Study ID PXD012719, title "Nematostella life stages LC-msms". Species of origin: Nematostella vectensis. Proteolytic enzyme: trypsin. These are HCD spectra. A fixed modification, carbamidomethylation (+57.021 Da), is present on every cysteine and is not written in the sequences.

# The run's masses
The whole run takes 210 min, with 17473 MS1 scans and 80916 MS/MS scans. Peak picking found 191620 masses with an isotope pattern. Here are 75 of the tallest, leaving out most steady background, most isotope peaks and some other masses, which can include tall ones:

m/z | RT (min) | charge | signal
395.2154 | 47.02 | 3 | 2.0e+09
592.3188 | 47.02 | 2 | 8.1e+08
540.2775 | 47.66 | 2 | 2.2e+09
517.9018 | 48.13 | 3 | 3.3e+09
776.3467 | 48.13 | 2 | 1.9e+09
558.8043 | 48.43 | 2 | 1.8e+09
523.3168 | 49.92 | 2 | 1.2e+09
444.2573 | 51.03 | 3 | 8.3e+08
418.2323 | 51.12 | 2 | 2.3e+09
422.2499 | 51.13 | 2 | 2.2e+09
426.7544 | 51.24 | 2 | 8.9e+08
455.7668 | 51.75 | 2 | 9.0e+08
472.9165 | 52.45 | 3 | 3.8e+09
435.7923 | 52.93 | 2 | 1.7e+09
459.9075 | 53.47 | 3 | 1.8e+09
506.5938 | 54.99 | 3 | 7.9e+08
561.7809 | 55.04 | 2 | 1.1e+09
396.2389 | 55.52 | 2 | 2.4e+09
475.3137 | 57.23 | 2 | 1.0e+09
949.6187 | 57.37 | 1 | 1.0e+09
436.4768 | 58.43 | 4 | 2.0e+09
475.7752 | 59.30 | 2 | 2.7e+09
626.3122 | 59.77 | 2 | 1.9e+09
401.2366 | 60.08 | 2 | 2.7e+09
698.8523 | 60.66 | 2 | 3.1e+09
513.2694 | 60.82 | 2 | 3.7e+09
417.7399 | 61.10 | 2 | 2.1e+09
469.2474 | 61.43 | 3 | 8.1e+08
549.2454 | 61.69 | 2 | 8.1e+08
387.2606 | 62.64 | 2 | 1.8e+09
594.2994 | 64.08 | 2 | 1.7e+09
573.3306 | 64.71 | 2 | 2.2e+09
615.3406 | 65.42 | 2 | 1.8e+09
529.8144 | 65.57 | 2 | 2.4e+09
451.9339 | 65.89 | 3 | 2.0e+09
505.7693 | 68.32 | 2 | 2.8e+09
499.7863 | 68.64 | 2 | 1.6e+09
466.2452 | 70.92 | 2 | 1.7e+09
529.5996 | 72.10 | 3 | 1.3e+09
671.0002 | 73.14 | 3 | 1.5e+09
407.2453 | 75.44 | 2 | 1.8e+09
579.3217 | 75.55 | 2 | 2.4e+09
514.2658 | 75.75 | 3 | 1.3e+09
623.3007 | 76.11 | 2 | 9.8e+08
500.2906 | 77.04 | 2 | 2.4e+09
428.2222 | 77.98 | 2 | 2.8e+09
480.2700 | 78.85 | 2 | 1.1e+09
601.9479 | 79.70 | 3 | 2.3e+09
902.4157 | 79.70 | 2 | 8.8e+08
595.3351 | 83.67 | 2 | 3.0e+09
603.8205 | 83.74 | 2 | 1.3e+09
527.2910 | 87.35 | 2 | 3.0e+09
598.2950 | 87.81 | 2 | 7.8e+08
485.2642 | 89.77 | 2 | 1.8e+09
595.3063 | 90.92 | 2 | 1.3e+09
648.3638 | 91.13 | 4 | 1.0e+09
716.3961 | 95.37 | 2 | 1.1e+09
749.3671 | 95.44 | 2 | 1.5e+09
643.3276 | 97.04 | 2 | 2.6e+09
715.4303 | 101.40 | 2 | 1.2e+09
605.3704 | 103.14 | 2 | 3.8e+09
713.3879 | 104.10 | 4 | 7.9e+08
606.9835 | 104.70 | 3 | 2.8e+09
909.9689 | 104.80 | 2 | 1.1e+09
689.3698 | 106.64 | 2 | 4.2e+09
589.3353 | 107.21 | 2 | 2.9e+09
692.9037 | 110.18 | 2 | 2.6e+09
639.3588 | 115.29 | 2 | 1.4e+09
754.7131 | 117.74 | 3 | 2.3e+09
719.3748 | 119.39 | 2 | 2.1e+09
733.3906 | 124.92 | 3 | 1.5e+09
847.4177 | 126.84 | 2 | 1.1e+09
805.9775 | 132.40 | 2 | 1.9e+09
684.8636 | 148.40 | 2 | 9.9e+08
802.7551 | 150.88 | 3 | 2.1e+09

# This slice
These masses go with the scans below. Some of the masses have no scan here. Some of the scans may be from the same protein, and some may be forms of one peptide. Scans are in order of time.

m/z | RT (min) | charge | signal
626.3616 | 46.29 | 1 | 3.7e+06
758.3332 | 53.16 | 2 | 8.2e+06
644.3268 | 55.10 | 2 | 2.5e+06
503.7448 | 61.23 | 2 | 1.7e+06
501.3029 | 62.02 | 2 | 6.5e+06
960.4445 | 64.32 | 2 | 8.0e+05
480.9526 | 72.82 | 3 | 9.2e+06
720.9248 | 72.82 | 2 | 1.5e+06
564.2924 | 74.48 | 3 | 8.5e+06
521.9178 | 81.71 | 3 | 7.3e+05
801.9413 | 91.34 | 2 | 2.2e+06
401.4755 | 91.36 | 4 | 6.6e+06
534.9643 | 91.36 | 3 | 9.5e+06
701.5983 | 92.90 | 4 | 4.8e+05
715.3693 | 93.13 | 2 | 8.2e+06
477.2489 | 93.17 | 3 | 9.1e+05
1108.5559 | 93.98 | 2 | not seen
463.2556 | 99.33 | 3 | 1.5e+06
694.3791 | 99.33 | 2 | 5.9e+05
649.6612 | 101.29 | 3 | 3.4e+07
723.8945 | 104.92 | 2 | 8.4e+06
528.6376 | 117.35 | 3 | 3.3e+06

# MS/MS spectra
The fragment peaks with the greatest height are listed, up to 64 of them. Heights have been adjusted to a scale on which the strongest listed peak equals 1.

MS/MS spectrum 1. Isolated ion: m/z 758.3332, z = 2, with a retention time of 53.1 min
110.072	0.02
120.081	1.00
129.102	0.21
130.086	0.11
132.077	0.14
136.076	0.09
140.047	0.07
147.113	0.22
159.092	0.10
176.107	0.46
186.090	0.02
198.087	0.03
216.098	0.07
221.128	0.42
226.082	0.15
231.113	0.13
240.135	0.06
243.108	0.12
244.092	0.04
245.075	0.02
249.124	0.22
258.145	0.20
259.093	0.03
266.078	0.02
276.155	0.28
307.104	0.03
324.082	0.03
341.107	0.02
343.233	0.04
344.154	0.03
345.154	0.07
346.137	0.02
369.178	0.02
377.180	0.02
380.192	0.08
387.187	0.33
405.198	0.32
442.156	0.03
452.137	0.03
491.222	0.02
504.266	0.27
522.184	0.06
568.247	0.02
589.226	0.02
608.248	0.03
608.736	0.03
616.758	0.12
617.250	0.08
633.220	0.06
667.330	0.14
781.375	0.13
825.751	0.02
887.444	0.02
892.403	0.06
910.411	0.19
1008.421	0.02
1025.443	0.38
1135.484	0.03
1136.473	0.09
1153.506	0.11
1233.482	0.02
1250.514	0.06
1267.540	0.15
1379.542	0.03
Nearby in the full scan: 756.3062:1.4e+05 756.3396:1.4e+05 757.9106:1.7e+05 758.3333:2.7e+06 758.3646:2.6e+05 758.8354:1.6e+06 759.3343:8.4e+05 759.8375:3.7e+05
Likeliest peptide: FTNQDENYVEEK (0.99)
From: Neuroglian (NEMVEDRAFT_v1g240518, A7RT95)
Peak annotations:
imm(F) 120.081
a2 221.128
y8 1025.443
y3-H2O 387.187
y3 405.198
y2 276.155
y4 504.266
y1 147.113
b2 249.124
y1-H2O 129.102
y2-H2O 258.145
y7 910.411
y10 1267.540
y5 667.330
b2-H2O 231.113
y6 781.375
NQ internal 243.108
y9 1153.506
y1-NH3 130.086
y9-NH3 1136.473
imm(Y) 136.076
b3-H2O 345.154
TN internal 216.098
y7-H2O 892.403
DENY internal 522.184
y10-NH3 1250.514
QD internal 244.092
y9-H2O 1135.484
TN-H2O internal 198.087
TNQ internal 344.154
EE internal 259.093
NYV internal 377.180
y9-H2O 2+ 568.247
b5-NH3 589.226
b4 491.222
DE internal 245.075
b3-NH3 346.137
y8-NH3 1008.421

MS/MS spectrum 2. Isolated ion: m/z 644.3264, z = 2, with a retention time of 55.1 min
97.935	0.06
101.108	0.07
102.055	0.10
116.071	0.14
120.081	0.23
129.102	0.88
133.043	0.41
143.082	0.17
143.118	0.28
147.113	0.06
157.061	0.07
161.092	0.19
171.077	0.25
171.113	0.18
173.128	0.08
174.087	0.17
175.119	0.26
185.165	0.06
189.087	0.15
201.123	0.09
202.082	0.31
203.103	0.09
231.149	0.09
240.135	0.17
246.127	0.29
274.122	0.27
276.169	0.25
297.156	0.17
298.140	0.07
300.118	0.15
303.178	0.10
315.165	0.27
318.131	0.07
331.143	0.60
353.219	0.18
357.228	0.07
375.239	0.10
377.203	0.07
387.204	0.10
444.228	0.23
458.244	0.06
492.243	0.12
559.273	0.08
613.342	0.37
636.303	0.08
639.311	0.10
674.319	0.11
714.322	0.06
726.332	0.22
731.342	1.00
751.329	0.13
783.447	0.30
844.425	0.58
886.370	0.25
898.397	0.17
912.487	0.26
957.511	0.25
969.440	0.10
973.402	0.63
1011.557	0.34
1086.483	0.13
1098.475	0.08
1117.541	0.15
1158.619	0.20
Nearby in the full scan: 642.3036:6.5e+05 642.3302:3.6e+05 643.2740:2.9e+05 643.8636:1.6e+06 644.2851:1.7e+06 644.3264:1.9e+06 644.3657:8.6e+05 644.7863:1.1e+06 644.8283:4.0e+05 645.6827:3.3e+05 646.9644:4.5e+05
Likeliest peptide: AVCLIGNQEQR (0.99)
From: Uncharacterized protein (NEMVEDRAFT_v1g226879, A7S667)
Peak annotations:
y6 731.342
b3 331.143
y7 844.425
imm(C(cam)) 133.043
a2 143.118
y1 175.119
y8 957.511
b4 444.228
b2 171.113
y9 1117.541
y5 674.319
imm(E) 102.055
y2 303.178
CLI internal 387.204
y9 2+ 559.273
y6-NH3 714.322
Looks chimeric with: NSLSCSFSETR/2 at m/z 644.29, with b2 202.082, y2 276.169, b3 315.165, y4 492.243, y5 639.311, y7 886.370, y8 973.402, y9 1086.483

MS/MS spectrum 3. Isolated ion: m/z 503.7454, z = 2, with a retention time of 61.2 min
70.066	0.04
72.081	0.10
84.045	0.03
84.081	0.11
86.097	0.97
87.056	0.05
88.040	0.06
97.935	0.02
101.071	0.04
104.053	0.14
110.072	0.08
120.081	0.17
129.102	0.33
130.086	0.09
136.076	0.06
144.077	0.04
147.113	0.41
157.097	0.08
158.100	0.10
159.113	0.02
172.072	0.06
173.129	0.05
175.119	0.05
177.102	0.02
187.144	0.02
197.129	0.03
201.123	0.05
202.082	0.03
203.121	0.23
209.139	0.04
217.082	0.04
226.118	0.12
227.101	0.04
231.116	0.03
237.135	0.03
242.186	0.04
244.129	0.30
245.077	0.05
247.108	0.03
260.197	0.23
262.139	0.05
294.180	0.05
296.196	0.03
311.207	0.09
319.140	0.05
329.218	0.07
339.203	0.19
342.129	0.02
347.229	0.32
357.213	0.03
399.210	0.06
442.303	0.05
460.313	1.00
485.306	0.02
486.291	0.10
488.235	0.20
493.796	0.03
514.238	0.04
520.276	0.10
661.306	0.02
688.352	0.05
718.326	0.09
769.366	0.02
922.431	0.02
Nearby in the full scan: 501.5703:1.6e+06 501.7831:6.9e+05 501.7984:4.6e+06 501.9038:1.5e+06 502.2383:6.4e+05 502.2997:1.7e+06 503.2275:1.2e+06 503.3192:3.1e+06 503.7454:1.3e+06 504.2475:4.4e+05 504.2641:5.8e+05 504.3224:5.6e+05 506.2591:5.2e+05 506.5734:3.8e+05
Likeliest peptide: NGFSIPEDK (0.99)
From: Neuroglian (NEMVEDRAFT_v1g240518, A7RT95)
Peak annotations:
imm(L/I) 86.097
y1 147.113
y1-H2O 129.102
y2-H2O 244.129
y4 488.235
imm(F) 120.081
imm(K-NH3) 84.081
y1-NH3 130.086
b2 172.072
imm(D) 88.040
b3 319.140
a1 87.056
y6 688.352
y2 262.139
imm(P) 70.066
a2 144.077
imm(E-H2O) 84.045
PED internal 342.129

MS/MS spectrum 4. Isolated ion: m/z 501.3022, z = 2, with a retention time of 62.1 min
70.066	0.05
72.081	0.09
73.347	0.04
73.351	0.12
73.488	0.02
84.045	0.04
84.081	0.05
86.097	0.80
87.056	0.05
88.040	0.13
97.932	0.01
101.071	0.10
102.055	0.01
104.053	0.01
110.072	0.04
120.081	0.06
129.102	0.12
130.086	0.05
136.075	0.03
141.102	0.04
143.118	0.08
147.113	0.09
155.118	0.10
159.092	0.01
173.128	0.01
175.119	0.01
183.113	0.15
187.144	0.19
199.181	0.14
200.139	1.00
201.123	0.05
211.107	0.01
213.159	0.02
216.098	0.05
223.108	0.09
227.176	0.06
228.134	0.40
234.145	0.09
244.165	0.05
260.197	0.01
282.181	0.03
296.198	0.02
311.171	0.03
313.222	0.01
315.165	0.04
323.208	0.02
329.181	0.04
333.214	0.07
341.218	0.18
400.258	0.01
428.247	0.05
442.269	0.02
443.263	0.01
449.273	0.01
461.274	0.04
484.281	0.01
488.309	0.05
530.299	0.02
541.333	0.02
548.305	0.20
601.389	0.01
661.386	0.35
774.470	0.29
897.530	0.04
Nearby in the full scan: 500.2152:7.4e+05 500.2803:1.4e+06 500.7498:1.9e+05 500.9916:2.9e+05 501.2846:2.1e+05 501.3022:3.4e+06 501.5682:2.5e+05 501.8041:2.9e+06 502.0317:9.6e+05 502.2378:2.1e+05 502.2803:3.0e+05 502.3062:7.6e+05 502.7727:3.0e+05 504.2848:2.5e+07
Likeliest peptide: NLIISQVSK (0.99)
From: Neuroglian (NEMVEDRAFT_v1g240518, A7RT95)
Peak annotations:
a2 200.139
imm(L/I) 86.097
b2 228.134
y6 661.386
y7 774.470
y5 548.305
b3 341.218
IS-H2O internal 183.113
LI-CO internal 199.181
y1-H2O 129.102
imm(Q) 101.071
imm(V) 72.081
y1 147.113
y2 234.145
y3 333.214
LI internal 227.176
SQ internal 216.098
y1-NH3 130.086
a1 87.056
imm(K-NH3) 84.081
IS internal 201.123
ISQV internal 428.247
imm(Q-NH3) 84.045
SQV internal 315.165
y4 461.274
ISQ internal 329.181
ISQ-H2O internal 311.171
b5 541.333
b3-H2O 323.208
y5-H2O 530.299
IISQ internal 442.269
IS-CO internal 173.128
y4-H2O 443.263
a3 313.222
b2-NH3 211.107

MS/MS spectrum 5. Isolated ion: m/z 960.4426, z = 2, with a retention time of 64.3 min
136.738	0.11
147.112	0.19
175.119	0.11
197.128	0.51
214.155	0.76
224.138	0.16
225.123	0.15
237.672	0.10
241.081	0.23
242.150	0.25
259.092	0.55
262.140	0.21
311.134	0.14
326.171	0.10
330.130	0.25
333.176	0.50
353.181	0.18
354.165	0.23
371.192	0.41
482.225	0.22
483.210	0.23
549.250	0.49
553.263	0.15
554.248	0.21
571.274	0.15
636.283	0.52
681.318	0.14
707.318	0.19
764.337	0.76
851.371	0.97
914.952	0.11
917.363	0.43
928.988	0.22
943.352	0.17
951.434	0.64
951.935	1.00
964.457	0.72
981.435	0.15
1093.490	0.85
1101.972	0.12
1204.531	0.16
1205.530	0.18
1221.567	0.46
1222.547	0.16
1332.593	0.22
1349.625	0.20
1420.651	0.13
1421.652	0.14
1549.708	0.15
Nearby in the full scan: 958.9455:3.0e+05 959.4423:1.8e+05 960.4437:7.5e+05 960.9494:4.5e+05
Likeliest peptide: QLEEAQQELSGASSEADK (0.99)
From: ATP synthase F(1) complex subunit delta, mitochondrial (NEMVEDRAFT_v1g186353, A7S6P8)
Peak annotations:
prec-NH3 2+ 951.935
y9 851.371
y11 1093.490
a2 214.155
y8 764.337
y10 964.457
prec-H2O 2+ 951.434
EE internal 259.092
y6 636.283
y3 333.176
y5 549.250
y12 1221.567
b3 371.192
EEA internal 330.130
b2 242.150
b3-NH3 354.165
b4-NH3 483.210
EE-H2O internal 241.081
b4-H2O 482.225
y13-NH3 1332.593
y2 262.140
b5-NH3 554.248
y13 1349.625
y7 707.318
y1 147.112
b3-H2O 353.181
y12-NH3 isotope 1205.530
b2-H2O 224.138
y12-NH3 1204.531
b2-NH3 225.123
b5-H2O 553.263
y15 1549.708
b5 571.274
b6-H2O 681.318
y14 isotope 1421.652
y14 1420.651

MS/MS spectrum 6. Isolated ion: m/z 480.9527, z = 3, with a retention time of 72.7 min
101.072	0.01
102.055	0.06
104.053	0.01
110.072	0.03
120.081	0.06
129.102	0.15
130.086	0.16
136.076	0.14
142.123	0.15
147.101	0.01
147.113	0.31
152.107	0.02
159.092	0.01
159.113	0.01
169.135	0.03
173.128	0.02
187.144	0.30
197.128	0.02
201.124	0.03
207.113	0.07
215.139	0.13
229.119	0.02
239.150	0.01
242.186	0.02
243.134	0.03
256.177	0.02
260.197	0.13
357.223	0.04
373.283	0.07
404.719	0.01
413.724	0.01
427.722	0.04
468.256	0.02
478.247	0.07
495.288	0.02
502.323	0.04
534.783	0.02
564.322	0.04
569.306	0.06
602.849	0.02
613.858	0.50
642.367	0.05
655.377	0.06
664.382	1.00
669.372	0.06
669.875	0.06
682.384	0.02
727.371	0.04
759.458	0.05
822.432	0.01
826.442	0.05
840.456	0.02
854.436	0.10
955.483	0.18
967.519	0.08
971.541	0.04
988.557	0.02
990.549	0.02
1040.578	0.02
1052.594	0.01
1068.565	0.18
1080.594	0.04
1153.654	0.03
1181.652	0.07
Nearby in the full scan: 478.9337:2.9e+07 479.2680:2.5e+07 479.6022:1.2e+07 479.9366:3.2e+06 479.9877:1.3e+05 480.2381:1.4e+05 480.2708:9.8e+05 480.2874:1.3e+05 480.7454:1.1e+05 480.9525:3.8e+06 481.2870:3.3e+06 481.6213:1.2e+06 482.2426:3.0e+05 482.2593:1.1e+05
Likeliest peptide: ITVRPDASVELIK (0.99)
From: Neuroglian (NEMVEDRAFT_v1g240518, A7RT95)
Peak annotations:
y12 2+ 664.382
y11 2+ 613.858
y1 147.113
y3 2+ 187.144
b10 1068.565
y1-NH3 130.086
y1-H2O 129.102
y2 260.197
b2 215.139
b11 1181.652
y3 373.283
imm(E) 102.055
y12-H2O 2+ 655.377
y7 759.458
y10 2+ 564.322
TVR internal 357.223
y9 971.541
y4 502.323
TV internal 201.124
EL internal 243.134
a11 1153.654
b10 2+ 534.783
b2-H2O 197.128
y2-H2O 242.186
VRPD internal 468.256
b8 840.456
TV-CO internal 173.128
VE internal 229.119
a10 1040.578
b6 682.384
VR internal 256.177

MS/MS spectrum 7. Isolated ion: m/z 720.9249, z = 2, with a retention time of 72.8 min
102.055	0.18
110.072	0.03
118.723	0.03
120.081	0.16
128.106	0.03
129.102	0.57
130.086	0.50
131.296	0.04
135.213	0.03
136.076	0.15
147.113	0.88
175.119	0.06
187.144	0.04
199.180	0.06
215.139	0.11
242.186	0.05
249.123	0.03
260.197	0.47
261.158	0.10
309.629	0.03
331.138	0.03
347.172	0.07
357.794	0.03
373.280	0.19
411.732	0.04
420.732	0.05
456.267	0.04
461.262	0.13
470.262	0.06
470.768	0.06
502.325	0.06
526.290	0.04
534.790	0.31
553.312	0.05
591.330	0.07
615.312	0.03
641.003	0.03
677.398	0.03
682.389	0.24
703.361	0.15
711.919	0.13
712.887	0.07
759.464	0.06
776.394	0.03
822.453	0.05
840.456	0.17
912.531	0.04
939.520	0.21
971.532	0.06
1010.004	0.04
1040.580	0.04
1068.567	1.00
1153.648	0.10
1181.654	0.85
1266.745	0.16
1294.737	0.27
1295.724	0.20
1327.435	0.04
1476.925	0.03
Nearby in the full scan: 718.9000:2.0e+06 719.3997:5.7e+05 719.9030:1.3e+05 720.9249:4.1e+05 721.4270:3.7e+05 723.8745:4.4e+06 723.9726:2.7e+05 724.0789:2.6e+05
The same neutral mass as scan 6, in a different charge state and at about the same time. Shared peaks include that scan's b10 2+, b11, y1, y2, y3, y4, y7 and y9.
Likeliest peptide: ITVRPDASVELIK (0.99)
From: Neuroglian (NEMVEDRAFT_v1g240518, A7RT95)
Peak annotations:
b10 1068.567
y1 147.113
b11 1181.654
y1-H2O 129.102
y1-NH3 130.086
y2 260.197
b10 2+ 534.790
b12 1294.737
b6 682.389
b9 939.520
y3 373.280
imm(E) 102.055
b8 840.456
a12 1266.745
b9-H2O 2+ 461.262
prec-H2O 2+ 711.919
b2 215.139
b11 2+ 591.330
y4 502.325
y9 971.532
y7 759.464
b9 2+ 470.262
b8-H2O 822.453
y2-H2O 242.186
b8 2+ 420.732
a10 1040.580
b8-H2O 2+ 411.732
a2 187.144

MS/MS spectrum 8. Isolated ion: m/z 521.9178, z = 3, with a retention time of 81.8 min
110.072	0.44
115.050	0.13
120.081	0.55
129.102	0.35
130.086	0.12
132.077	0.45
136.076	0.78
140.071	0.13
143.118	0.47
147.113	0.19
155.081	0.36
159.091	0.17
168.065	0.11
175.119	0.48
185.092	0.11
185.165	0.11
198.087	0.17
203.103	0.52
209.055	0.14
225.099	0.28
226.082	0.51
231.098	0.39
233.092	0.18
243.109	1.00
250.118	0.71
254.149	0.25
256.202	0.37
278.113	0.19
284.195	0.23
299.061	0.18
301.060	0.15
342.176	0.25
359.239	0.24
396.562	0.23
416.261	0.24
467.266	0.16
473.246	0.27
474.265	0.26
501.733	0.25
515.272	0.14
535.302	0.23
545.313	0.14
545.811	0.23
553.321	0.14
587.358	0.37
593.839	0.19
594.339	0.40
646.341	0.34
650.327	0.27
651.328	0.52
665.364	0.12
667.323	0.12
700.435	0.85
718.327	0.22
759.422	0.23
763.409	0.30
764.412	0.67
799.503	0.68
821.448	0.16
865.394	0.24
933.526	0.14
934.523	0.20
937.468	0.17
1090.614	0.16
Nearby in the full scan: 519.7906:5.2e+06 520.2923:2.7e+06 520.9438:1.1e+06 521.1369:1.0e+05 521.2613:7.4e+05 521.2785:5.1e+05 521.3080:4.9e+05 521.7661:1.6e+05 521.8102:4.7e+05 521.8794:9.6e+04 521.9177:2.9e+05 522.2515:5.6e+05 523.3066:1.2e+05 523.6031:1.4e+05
Likeliest peptide: TEIFAHFMNPSGGR (0.90)
From: Uncharacterized protein (NEMVEDRAFT_v1g226879, A7S667)
Peak annotations:
imm(F) 120.081
a2 203.103
y1 175.119
imm(H) 110.072
b2 231.098
y5 473.246
y9 2+ 501.733
y8 865.394
y7 718.327
y12 2+ 667.323

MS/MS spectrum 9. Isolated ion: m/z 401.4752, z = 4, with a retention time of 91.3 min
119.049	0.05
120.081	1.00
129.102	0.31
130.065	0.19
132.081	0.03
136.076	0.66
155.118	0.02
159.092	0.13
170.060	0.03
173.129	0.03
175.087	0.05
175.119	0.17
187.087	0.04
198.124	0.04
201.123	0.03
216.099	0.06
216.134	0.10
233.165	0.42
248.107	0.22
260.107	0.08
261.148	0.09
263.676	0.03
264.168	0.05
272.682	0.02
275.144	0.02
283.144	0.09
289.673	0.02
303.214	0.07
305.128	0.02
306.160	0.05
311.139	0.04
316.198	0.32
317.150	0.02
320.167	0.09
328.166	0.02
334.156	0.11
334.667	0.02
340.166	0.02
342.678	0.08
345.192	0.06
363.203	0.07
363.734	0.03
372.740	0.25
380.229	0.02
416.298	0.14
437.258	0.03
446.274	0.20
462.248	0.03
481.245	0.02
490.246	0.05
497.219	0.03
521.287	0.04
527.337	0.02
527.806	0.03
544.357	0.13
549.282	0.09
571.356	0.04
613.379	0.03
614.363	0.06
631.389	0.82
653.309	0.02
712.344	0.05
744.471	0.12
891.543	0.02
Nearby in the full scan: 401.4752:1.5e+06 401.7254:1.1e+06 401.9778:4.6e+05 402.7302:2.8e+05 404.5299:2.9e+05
Likeliest peptide: SKFWYFISQLKR (0.99)
From: 60S ribosomal protein L18a (NEMVEDRAFT_v1g163400, A7RW50)
Peak annotations:
imm(F) 120.081
y5 631.389
imm(Y) 136.076
y5 2+ 316.198
y6 2+ 372.740
y7 2+ 446.274
y1 175.119
y3 416.298
imm(W) 159.092
y4 544.357
y6 744.471
FW internal 334.156
b2 216.134
YF-CO internal 283.144
b4 549.282
b3 363.203
y2 303.214
b3-H2O 345.192
y5-NH3 614.363
SQ internal 216.099
FW-CO internal 306.160
b5 712.344
y4-NH3 2+ 264.168
YF internal 311.139
a4 521.287
b2-H2O 198.124
IS-CO internal 173.129
IS internal 201.123
KFW internal 462.248
FWY internal 497.219
y8 2+ 527.806
y5-H2O 613.379
y6-H2O 2+ 363.734
y7 891.543
b4 2+ 275.144
y4 2+ 272.682

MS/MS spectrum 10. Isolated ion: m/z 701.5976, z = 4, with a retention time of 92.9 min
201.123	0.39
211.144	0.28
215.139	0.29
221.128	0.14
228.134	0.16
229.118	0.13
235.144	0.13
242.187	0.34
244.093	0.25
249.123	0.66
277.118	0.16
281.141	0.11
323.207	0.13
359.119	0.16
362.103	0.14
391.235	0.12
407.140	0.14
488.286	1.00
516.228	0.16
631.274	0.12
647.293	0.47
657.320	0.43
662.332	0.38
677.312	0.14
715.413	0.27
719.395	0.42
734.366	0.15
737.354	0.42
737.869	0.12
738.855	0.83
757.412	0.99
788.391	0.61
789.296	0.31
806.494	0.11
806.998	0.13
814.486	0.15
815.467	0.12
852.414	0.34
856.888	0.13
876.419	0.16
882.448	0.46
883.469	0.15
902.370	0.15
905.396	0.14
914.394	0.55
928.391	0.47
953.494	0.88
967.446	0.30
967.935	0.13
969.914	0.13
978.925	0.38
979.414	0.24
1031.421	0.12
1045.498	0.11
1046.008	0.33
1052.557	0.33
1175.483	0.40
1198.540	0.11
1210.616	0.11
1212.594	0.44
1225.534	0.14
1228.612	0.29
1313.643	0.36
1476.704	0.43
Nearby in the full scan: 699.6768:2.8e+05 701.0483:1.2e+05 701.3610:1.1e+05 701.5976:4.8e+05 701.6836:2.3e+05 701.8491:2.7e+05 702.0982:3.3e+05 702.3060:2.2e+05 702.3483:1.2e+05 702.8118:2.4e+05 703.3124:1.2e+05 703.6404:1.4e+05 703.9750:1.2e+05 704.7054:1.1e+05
Likeliest peptide: LKLSEADIDDGAVYTCVAYTDDKLK (0.99)
From: Neuroglian (NEMVEDRAFT_v1g240518, A7RT95)
Peak annotations:
b7 757.412
y8 953.494
y12 2+ 738.855
y13 2+ 788.391
y10 1212.594
y12 1476.704
y11 2+ 657.320
y6 719.395
b14-NH3 2+ 737.354
LS internal 201.123
y11 1313.643
y15 2+ 852.414
b2 242.187
y9 1052.557
y17 2+ 967.446
b12 1228.612
DGA internal 244.093
GAV internal 228.134
DDGA internal 359.119
b16 2+ 876.419
DI internal 229.118

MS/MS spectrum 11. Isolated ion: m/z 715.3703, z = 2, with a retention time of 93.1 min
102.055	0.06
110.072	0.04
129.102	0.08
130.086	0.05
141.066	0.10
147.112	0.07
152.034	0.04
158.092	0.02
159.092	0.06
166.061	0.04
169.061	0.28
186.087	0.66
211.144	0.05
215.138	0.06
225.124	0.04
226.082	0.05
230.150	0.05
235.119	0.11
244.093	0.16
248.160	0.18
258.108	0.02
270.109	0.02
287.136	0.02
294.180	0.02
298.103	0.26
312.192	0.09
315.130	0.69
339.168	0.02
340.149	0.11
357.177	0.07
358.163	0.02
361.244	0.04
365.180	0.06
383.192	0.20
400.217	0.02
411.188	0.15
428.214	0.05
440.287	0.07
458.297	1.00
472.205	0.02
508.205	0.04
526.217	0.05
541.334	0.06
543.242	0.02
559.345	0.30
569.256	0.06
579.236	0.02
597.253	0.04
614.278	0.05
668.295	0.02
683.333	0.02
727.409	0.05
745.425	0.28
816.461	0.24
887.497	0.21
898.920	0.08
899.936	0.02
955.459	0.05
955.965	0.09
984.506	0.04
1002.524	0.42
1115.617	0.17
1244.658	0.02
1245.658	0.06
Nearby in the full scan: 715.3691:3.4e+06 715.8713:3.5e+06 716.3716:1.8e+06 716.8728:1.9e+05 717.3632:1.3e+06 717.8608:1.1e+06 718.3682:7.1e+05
Likeliest peptide: ANELDAAWTPLTK (0.99)
From: Neuroglian (NEMVEDRAFT_v1g240518, A7RT95)
Peak annotations:
y4 458.297
b3 315.130
b2 186.087
y9 1002.524
y5 559.345
y6 745.425
b2-NH3 169.061
b3-NH3 298.103
y7 816.461
y8 887.497
y2 248.160
y10 1115.617
NE internal 244.093
b4-NH3 411.188
ELD-H2O internal 340.149
TPL internal 312.192
y1-H2O 129.102
y4-H2O 440.287
y1 147.112
NEL internal 357.177
y5-H2O 541.334
LT internal 215.138
imm(E) 102.055
imm(W) 159.092
y1-NH3 130.086
PL internal 211.144
b4 428.214
b6 614.278
b5-NH3 526.217
y2-H2O 230.150
y6-H2O 727.409
NE-H2O internal 226.082
y3 361.244
b6-NH3 597.253
y9-H2O 984.506
a2 158.092
TPL-H2O internal 294.180
DAA internal 258.108
y11 1244.658
NEL-H2O internal 339.168
y7-NH3 2+ 400.217
a3 287.136
ELD internal 358.163
b7-NH3 668.295
b5 543.242
NELD internal 472.205

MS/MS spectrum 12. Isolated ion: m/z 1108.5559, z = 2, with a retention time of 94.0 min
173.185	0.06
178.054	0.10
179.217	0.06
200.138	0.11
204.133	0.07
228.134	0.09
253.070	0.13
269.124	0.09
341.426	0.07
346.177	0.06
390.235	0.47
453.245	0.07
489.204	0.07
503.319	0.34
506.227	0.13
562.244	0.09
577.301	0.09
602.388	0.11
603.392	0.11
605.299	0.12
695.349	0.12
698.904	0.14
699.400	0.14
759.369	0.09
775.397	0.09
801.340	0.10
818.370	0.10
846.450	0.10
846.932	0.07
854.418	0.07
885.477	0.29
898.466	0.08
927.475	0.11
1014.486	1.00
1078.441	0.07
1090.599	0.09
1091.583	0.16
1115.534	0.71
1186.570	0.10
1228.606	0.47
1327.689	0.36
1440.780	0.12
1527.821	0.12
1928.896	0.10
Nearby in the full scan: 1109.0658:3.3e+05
Likeliest peptide: YSLGPGNSLVITPVQQNDEGK (0.90)
From: Neuroglian (NEMVEDRAFT_v1g240518, A7RT95)
Peak annotations:
y9 1014.486
y10 1115.534
y11 1228.606
y12 1327.689
y13 1440.780
y14 1527.821
VQ-CO internal 200.138
y7-NH3 801.340
y7 818.370
y5 562.244
PGN internal 269.124
VQ internal 228.134
y17 2+ 898.466
y2 204.133
PVQQ internal 453.245
b3-H2O 346.177

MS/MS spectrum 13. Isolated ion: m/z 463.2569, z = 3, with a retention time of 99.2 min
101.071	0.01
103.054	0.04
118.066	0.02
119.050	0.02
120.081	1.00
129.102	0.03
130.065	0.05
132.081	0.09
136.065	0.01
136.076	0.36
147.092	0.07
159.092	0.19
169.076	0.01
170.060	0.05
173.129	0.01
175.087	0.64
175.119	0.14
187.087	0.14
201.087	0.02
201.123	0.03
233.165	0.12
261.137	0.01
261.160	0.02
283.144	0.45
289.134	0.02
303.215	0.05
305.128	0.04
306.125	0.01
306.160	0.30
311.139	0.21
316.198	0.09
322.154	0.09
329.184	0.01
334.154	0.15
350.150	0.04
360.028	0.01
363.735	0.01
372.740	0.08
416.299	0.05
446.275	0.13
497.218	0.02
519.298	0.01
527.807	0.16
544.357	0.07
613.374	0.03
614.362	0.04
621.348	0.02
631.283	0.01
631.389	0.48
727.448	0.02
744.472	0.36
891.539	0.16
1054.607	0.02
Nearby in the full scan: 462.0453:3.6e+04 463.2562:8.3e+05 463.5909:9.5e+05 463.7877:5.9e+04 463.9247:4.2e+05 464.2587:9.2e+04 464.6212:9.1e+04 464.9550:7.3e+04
Relative to scan 9, this peptide measures about 215.12 Da lighter. Recurring here: scan 9's y4, y5, y5 2+, y6, y6 2+, y7, y7 2+ and y8 2+. Shifted by that mass: scan 9's b4 to 334.154 (b2 here), b5 to 497.218 (b3 here).
Likeliest peptide: FWYFISQLKR (0.99)
From: 60S ribosomal protein L18a (NEMVEDRAFT_v1g163400, A7RW50)
Peak annotations:
imm(F) 120.081
y5 631.389
YF-CO internal 283.144
y6 744.472
imm(Y) 136.076
a2 306.160
YF internal 311.139
imm(W) 159.092
y7 891.539
y8 2+ 527.807
b2 334.154
y1 175.119
y7 2+ 446.275
FI-CO internal 233.165
WY-CO internal 322.154
y5 2+ 316.198
y6 2+ 372.740
y4 544.357
y3 416.299
y2 303.215
WY internal 350.150
y5-NH3 614.362
y5-H2O 613.374
IS internal 201.123
FI internal 261.160
y8 1054.607
b3 497.218
y6-NH3 727.448
imm(Q) 101.071
y8-NH3 2+ 519.298
ISQ internal 329.184
IS-CO internal 173.129
y6-H2O 2+ 363.735

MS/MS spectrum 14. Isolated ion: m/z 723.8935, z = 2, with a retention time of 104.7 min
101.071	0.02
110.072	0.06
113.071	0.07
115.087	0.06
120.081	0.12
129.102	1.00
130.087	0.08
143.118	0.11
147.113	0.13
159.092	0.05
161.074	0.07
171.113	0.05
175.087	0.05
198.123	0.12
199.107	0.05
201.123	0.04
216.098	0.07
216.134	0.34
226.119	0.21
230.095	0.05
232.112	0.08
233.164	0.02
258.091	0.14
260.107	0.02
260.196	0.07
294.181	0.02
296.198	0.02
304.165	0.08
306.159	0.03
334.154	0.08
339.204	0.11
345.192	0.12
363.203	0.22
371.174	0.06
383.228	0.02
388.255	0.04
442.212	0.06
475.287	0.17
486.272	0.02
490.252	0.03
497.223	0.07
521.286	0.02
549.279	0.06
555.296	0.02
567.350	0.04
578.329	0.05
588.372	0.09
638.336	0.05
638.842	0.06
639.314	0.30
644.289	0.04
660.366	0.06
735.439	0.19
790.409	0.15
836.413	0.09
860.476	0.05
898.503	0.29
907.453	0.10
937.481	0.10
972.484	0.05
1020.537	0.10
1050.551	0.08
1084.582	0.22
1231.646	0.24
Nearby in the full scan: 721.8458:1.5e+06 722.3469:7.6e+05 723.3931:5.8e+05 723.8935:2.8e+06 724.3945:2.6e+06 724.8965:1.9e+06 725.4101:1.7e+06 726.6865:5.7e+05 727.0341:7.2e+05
Relative to scan 9, this peptide measures about 156.10 Da lighter. Recurring here: scan 9's b2, b3 and b4. Moved by the same mass: scan 9's y2 to 147.113 (y1 here), y3 to 260.196 (y2 here), y4 to 388.255 (y3 here), y5 to 475.287 (y4 here), y6 to 588.372 (y5 here).
Likeliest peptide: SKFWYFISQLK (0.99)
From: 60S ribosomal protein L18a (NEMVEDRAFT_v1g163400, A7RW50)
Peak annotations:
y1-H2O 129.102
b2 216.134
y7 898.503
y9 1231.646
b3 363.203
y8 1084.582
y6 735.439
y4 475.287
y1 147.113
b3-H2O 345.192
imm(F) 120.081
b2-H2O 198.123
y5 588.372
y1-NH3 130.087
y2 260.196
b4 549.279
b2-NH3 199.107
imm(W) 159.092
y3 388.255
FWYF internal 644.289
a4 521.286
imm(Q) 101.071

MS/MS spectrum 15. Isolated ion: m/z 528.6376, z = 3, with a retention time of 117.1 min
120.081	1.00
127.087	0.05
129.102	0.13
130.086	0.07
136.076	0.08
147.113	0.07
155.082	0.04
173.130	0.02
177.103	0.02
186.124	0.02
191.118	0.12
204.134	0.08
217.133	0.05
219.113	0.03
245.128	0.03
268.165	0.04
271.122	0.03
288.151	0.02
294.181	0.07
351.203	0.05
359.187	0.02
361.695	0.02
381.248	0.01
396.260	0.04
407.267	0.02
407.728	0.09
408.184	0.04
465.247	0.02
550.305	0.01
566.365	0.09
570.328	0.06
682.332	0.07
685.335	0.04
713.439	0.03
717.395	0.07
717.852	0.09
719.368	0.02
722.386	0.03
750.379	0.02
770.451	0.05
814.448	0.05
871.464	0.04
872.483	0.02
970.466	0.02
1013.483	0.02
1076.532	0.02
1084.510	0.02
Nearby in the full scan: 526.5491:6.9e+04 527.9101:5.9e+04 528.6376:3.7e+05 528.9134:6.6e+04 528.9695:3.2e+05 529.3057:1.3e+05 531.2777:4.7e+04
Likeliest peptide: KPGIIGFGPFYIFK (0.99)
From: Neuroglian (NEMVEDRAFT_v1g240518, A7RT95)
Peak annotations:
imm(F) 120.081
y1-H2O 129.102
b6 566.365
y6 2+ 407.728
y3 2+ 204.134
imm(Y) 136.076
y2 294.181
y1 147.113
y1-NH3 130.086
y5 717.395
y4 570.328
y6 814.448
b8 770.451
PG-CO internal 127.087
PF-CO internal 217.133
y7 871.464
PGI internal 268.165
b4 396.260
PG internal 155.082
PF internal 245.128
b7 713.439
y3 407.267
PGII internal 381.248

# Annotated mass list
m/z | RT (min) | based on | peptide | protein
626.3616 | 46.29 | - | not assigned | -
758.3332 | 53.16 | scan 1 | FTNQDENYVEEK | Neuroglian (A7RT95)
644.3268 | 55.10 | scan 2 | AVCLIGNQEQR | Uncharacterized protein (A7S667)
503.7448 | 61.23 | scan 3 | NGFSIPEDK | Neuroglian (A7RT95)
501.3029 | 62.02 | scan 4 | NLIISQVSK | Neuroglian (A7RT95)
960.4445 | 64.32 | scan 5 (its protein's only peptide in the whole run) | QLEEAQQELSGASSEADK | ATP synthase F(1) complex subunit delta, mitochondrial (A7S6P8) (rests on one peptide)
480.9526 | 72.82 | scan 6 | ITVRPDASVELIK | Neuroglian (A7RT95)
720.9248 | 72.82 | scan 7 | ITVRPDASVELIK | Neuroglian (A7RT95)
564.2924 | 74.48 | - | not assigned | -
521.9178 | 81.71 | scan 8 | TEIFAHFMNPSGGR | Uncharacterized protein (A7S667)
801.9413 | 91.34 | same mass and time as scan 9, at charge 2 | SKFWYFISQLKR | 60S ribosomal protein L18a (A7RW50)
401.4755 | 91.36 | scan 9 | SKFWYFISQLKR | 60S ribosomal protein L18a (A7RW50)
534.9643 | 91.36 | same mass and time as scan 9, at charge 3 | SKFWYFISQLKR | 60S ribosomal protein L18a (A7RW50)
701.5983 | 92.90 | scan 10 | LKLSEADIDDGAVYTCVAYTDDKLK | Neuroglian (A7RT95)
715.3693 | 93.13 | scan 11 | ANELDAAWTPLTK | Neuroglian (A7RT95)
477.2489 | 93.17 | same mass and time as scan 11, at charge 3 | ANELDAAWTPLTK | Neuroglian (A7RT95)
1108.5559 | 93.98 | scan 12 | YSLGPGNSLVITPVQQNDEGK | Neuroglian (A7RT95)
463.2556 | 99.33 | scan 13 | FWYFISQLKR | 60S ribosomal protein L18a (A7RW50)
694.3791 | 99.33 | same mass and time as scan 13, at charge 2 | FWYFISQLKR | 60S ribosomal protein L18a (A7RW50)
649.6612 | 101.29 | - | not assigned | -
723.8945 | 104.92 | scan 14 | SKFWYFISQLK | 60S ribosomal protein L18a (A7RW50)
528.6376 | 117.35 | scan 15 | KPGIIGFGPFYIFK | Neuroglian (A7RT95)

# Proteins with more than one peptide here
- Scans 1, 3, 4, 6, 7, 10, 11, 12 and 15: 8 peptides of Neuroglian (NEMVEDRAFT_v1g240518, A7RT95). These scans cover residues 185-196, 362-370, 374-382, 504-517, 550-570, 596-608, 654-678 and 809-821 of its 1349 residues.
- Scans 2 and 8: 2 peptides of Uncharacterized protein (NEMVEDRAFT_v1g226879, A7S667). These scans cover residues 65-78 and 221-231 of its 1022 residues.
- Scans 9, 13 and 14: 3 peptides of 60S ribosomal protein L18a (NEMVEDRAFT_v1g163400, A7RW50). These scans cover residues 42-53 of its 176 residues.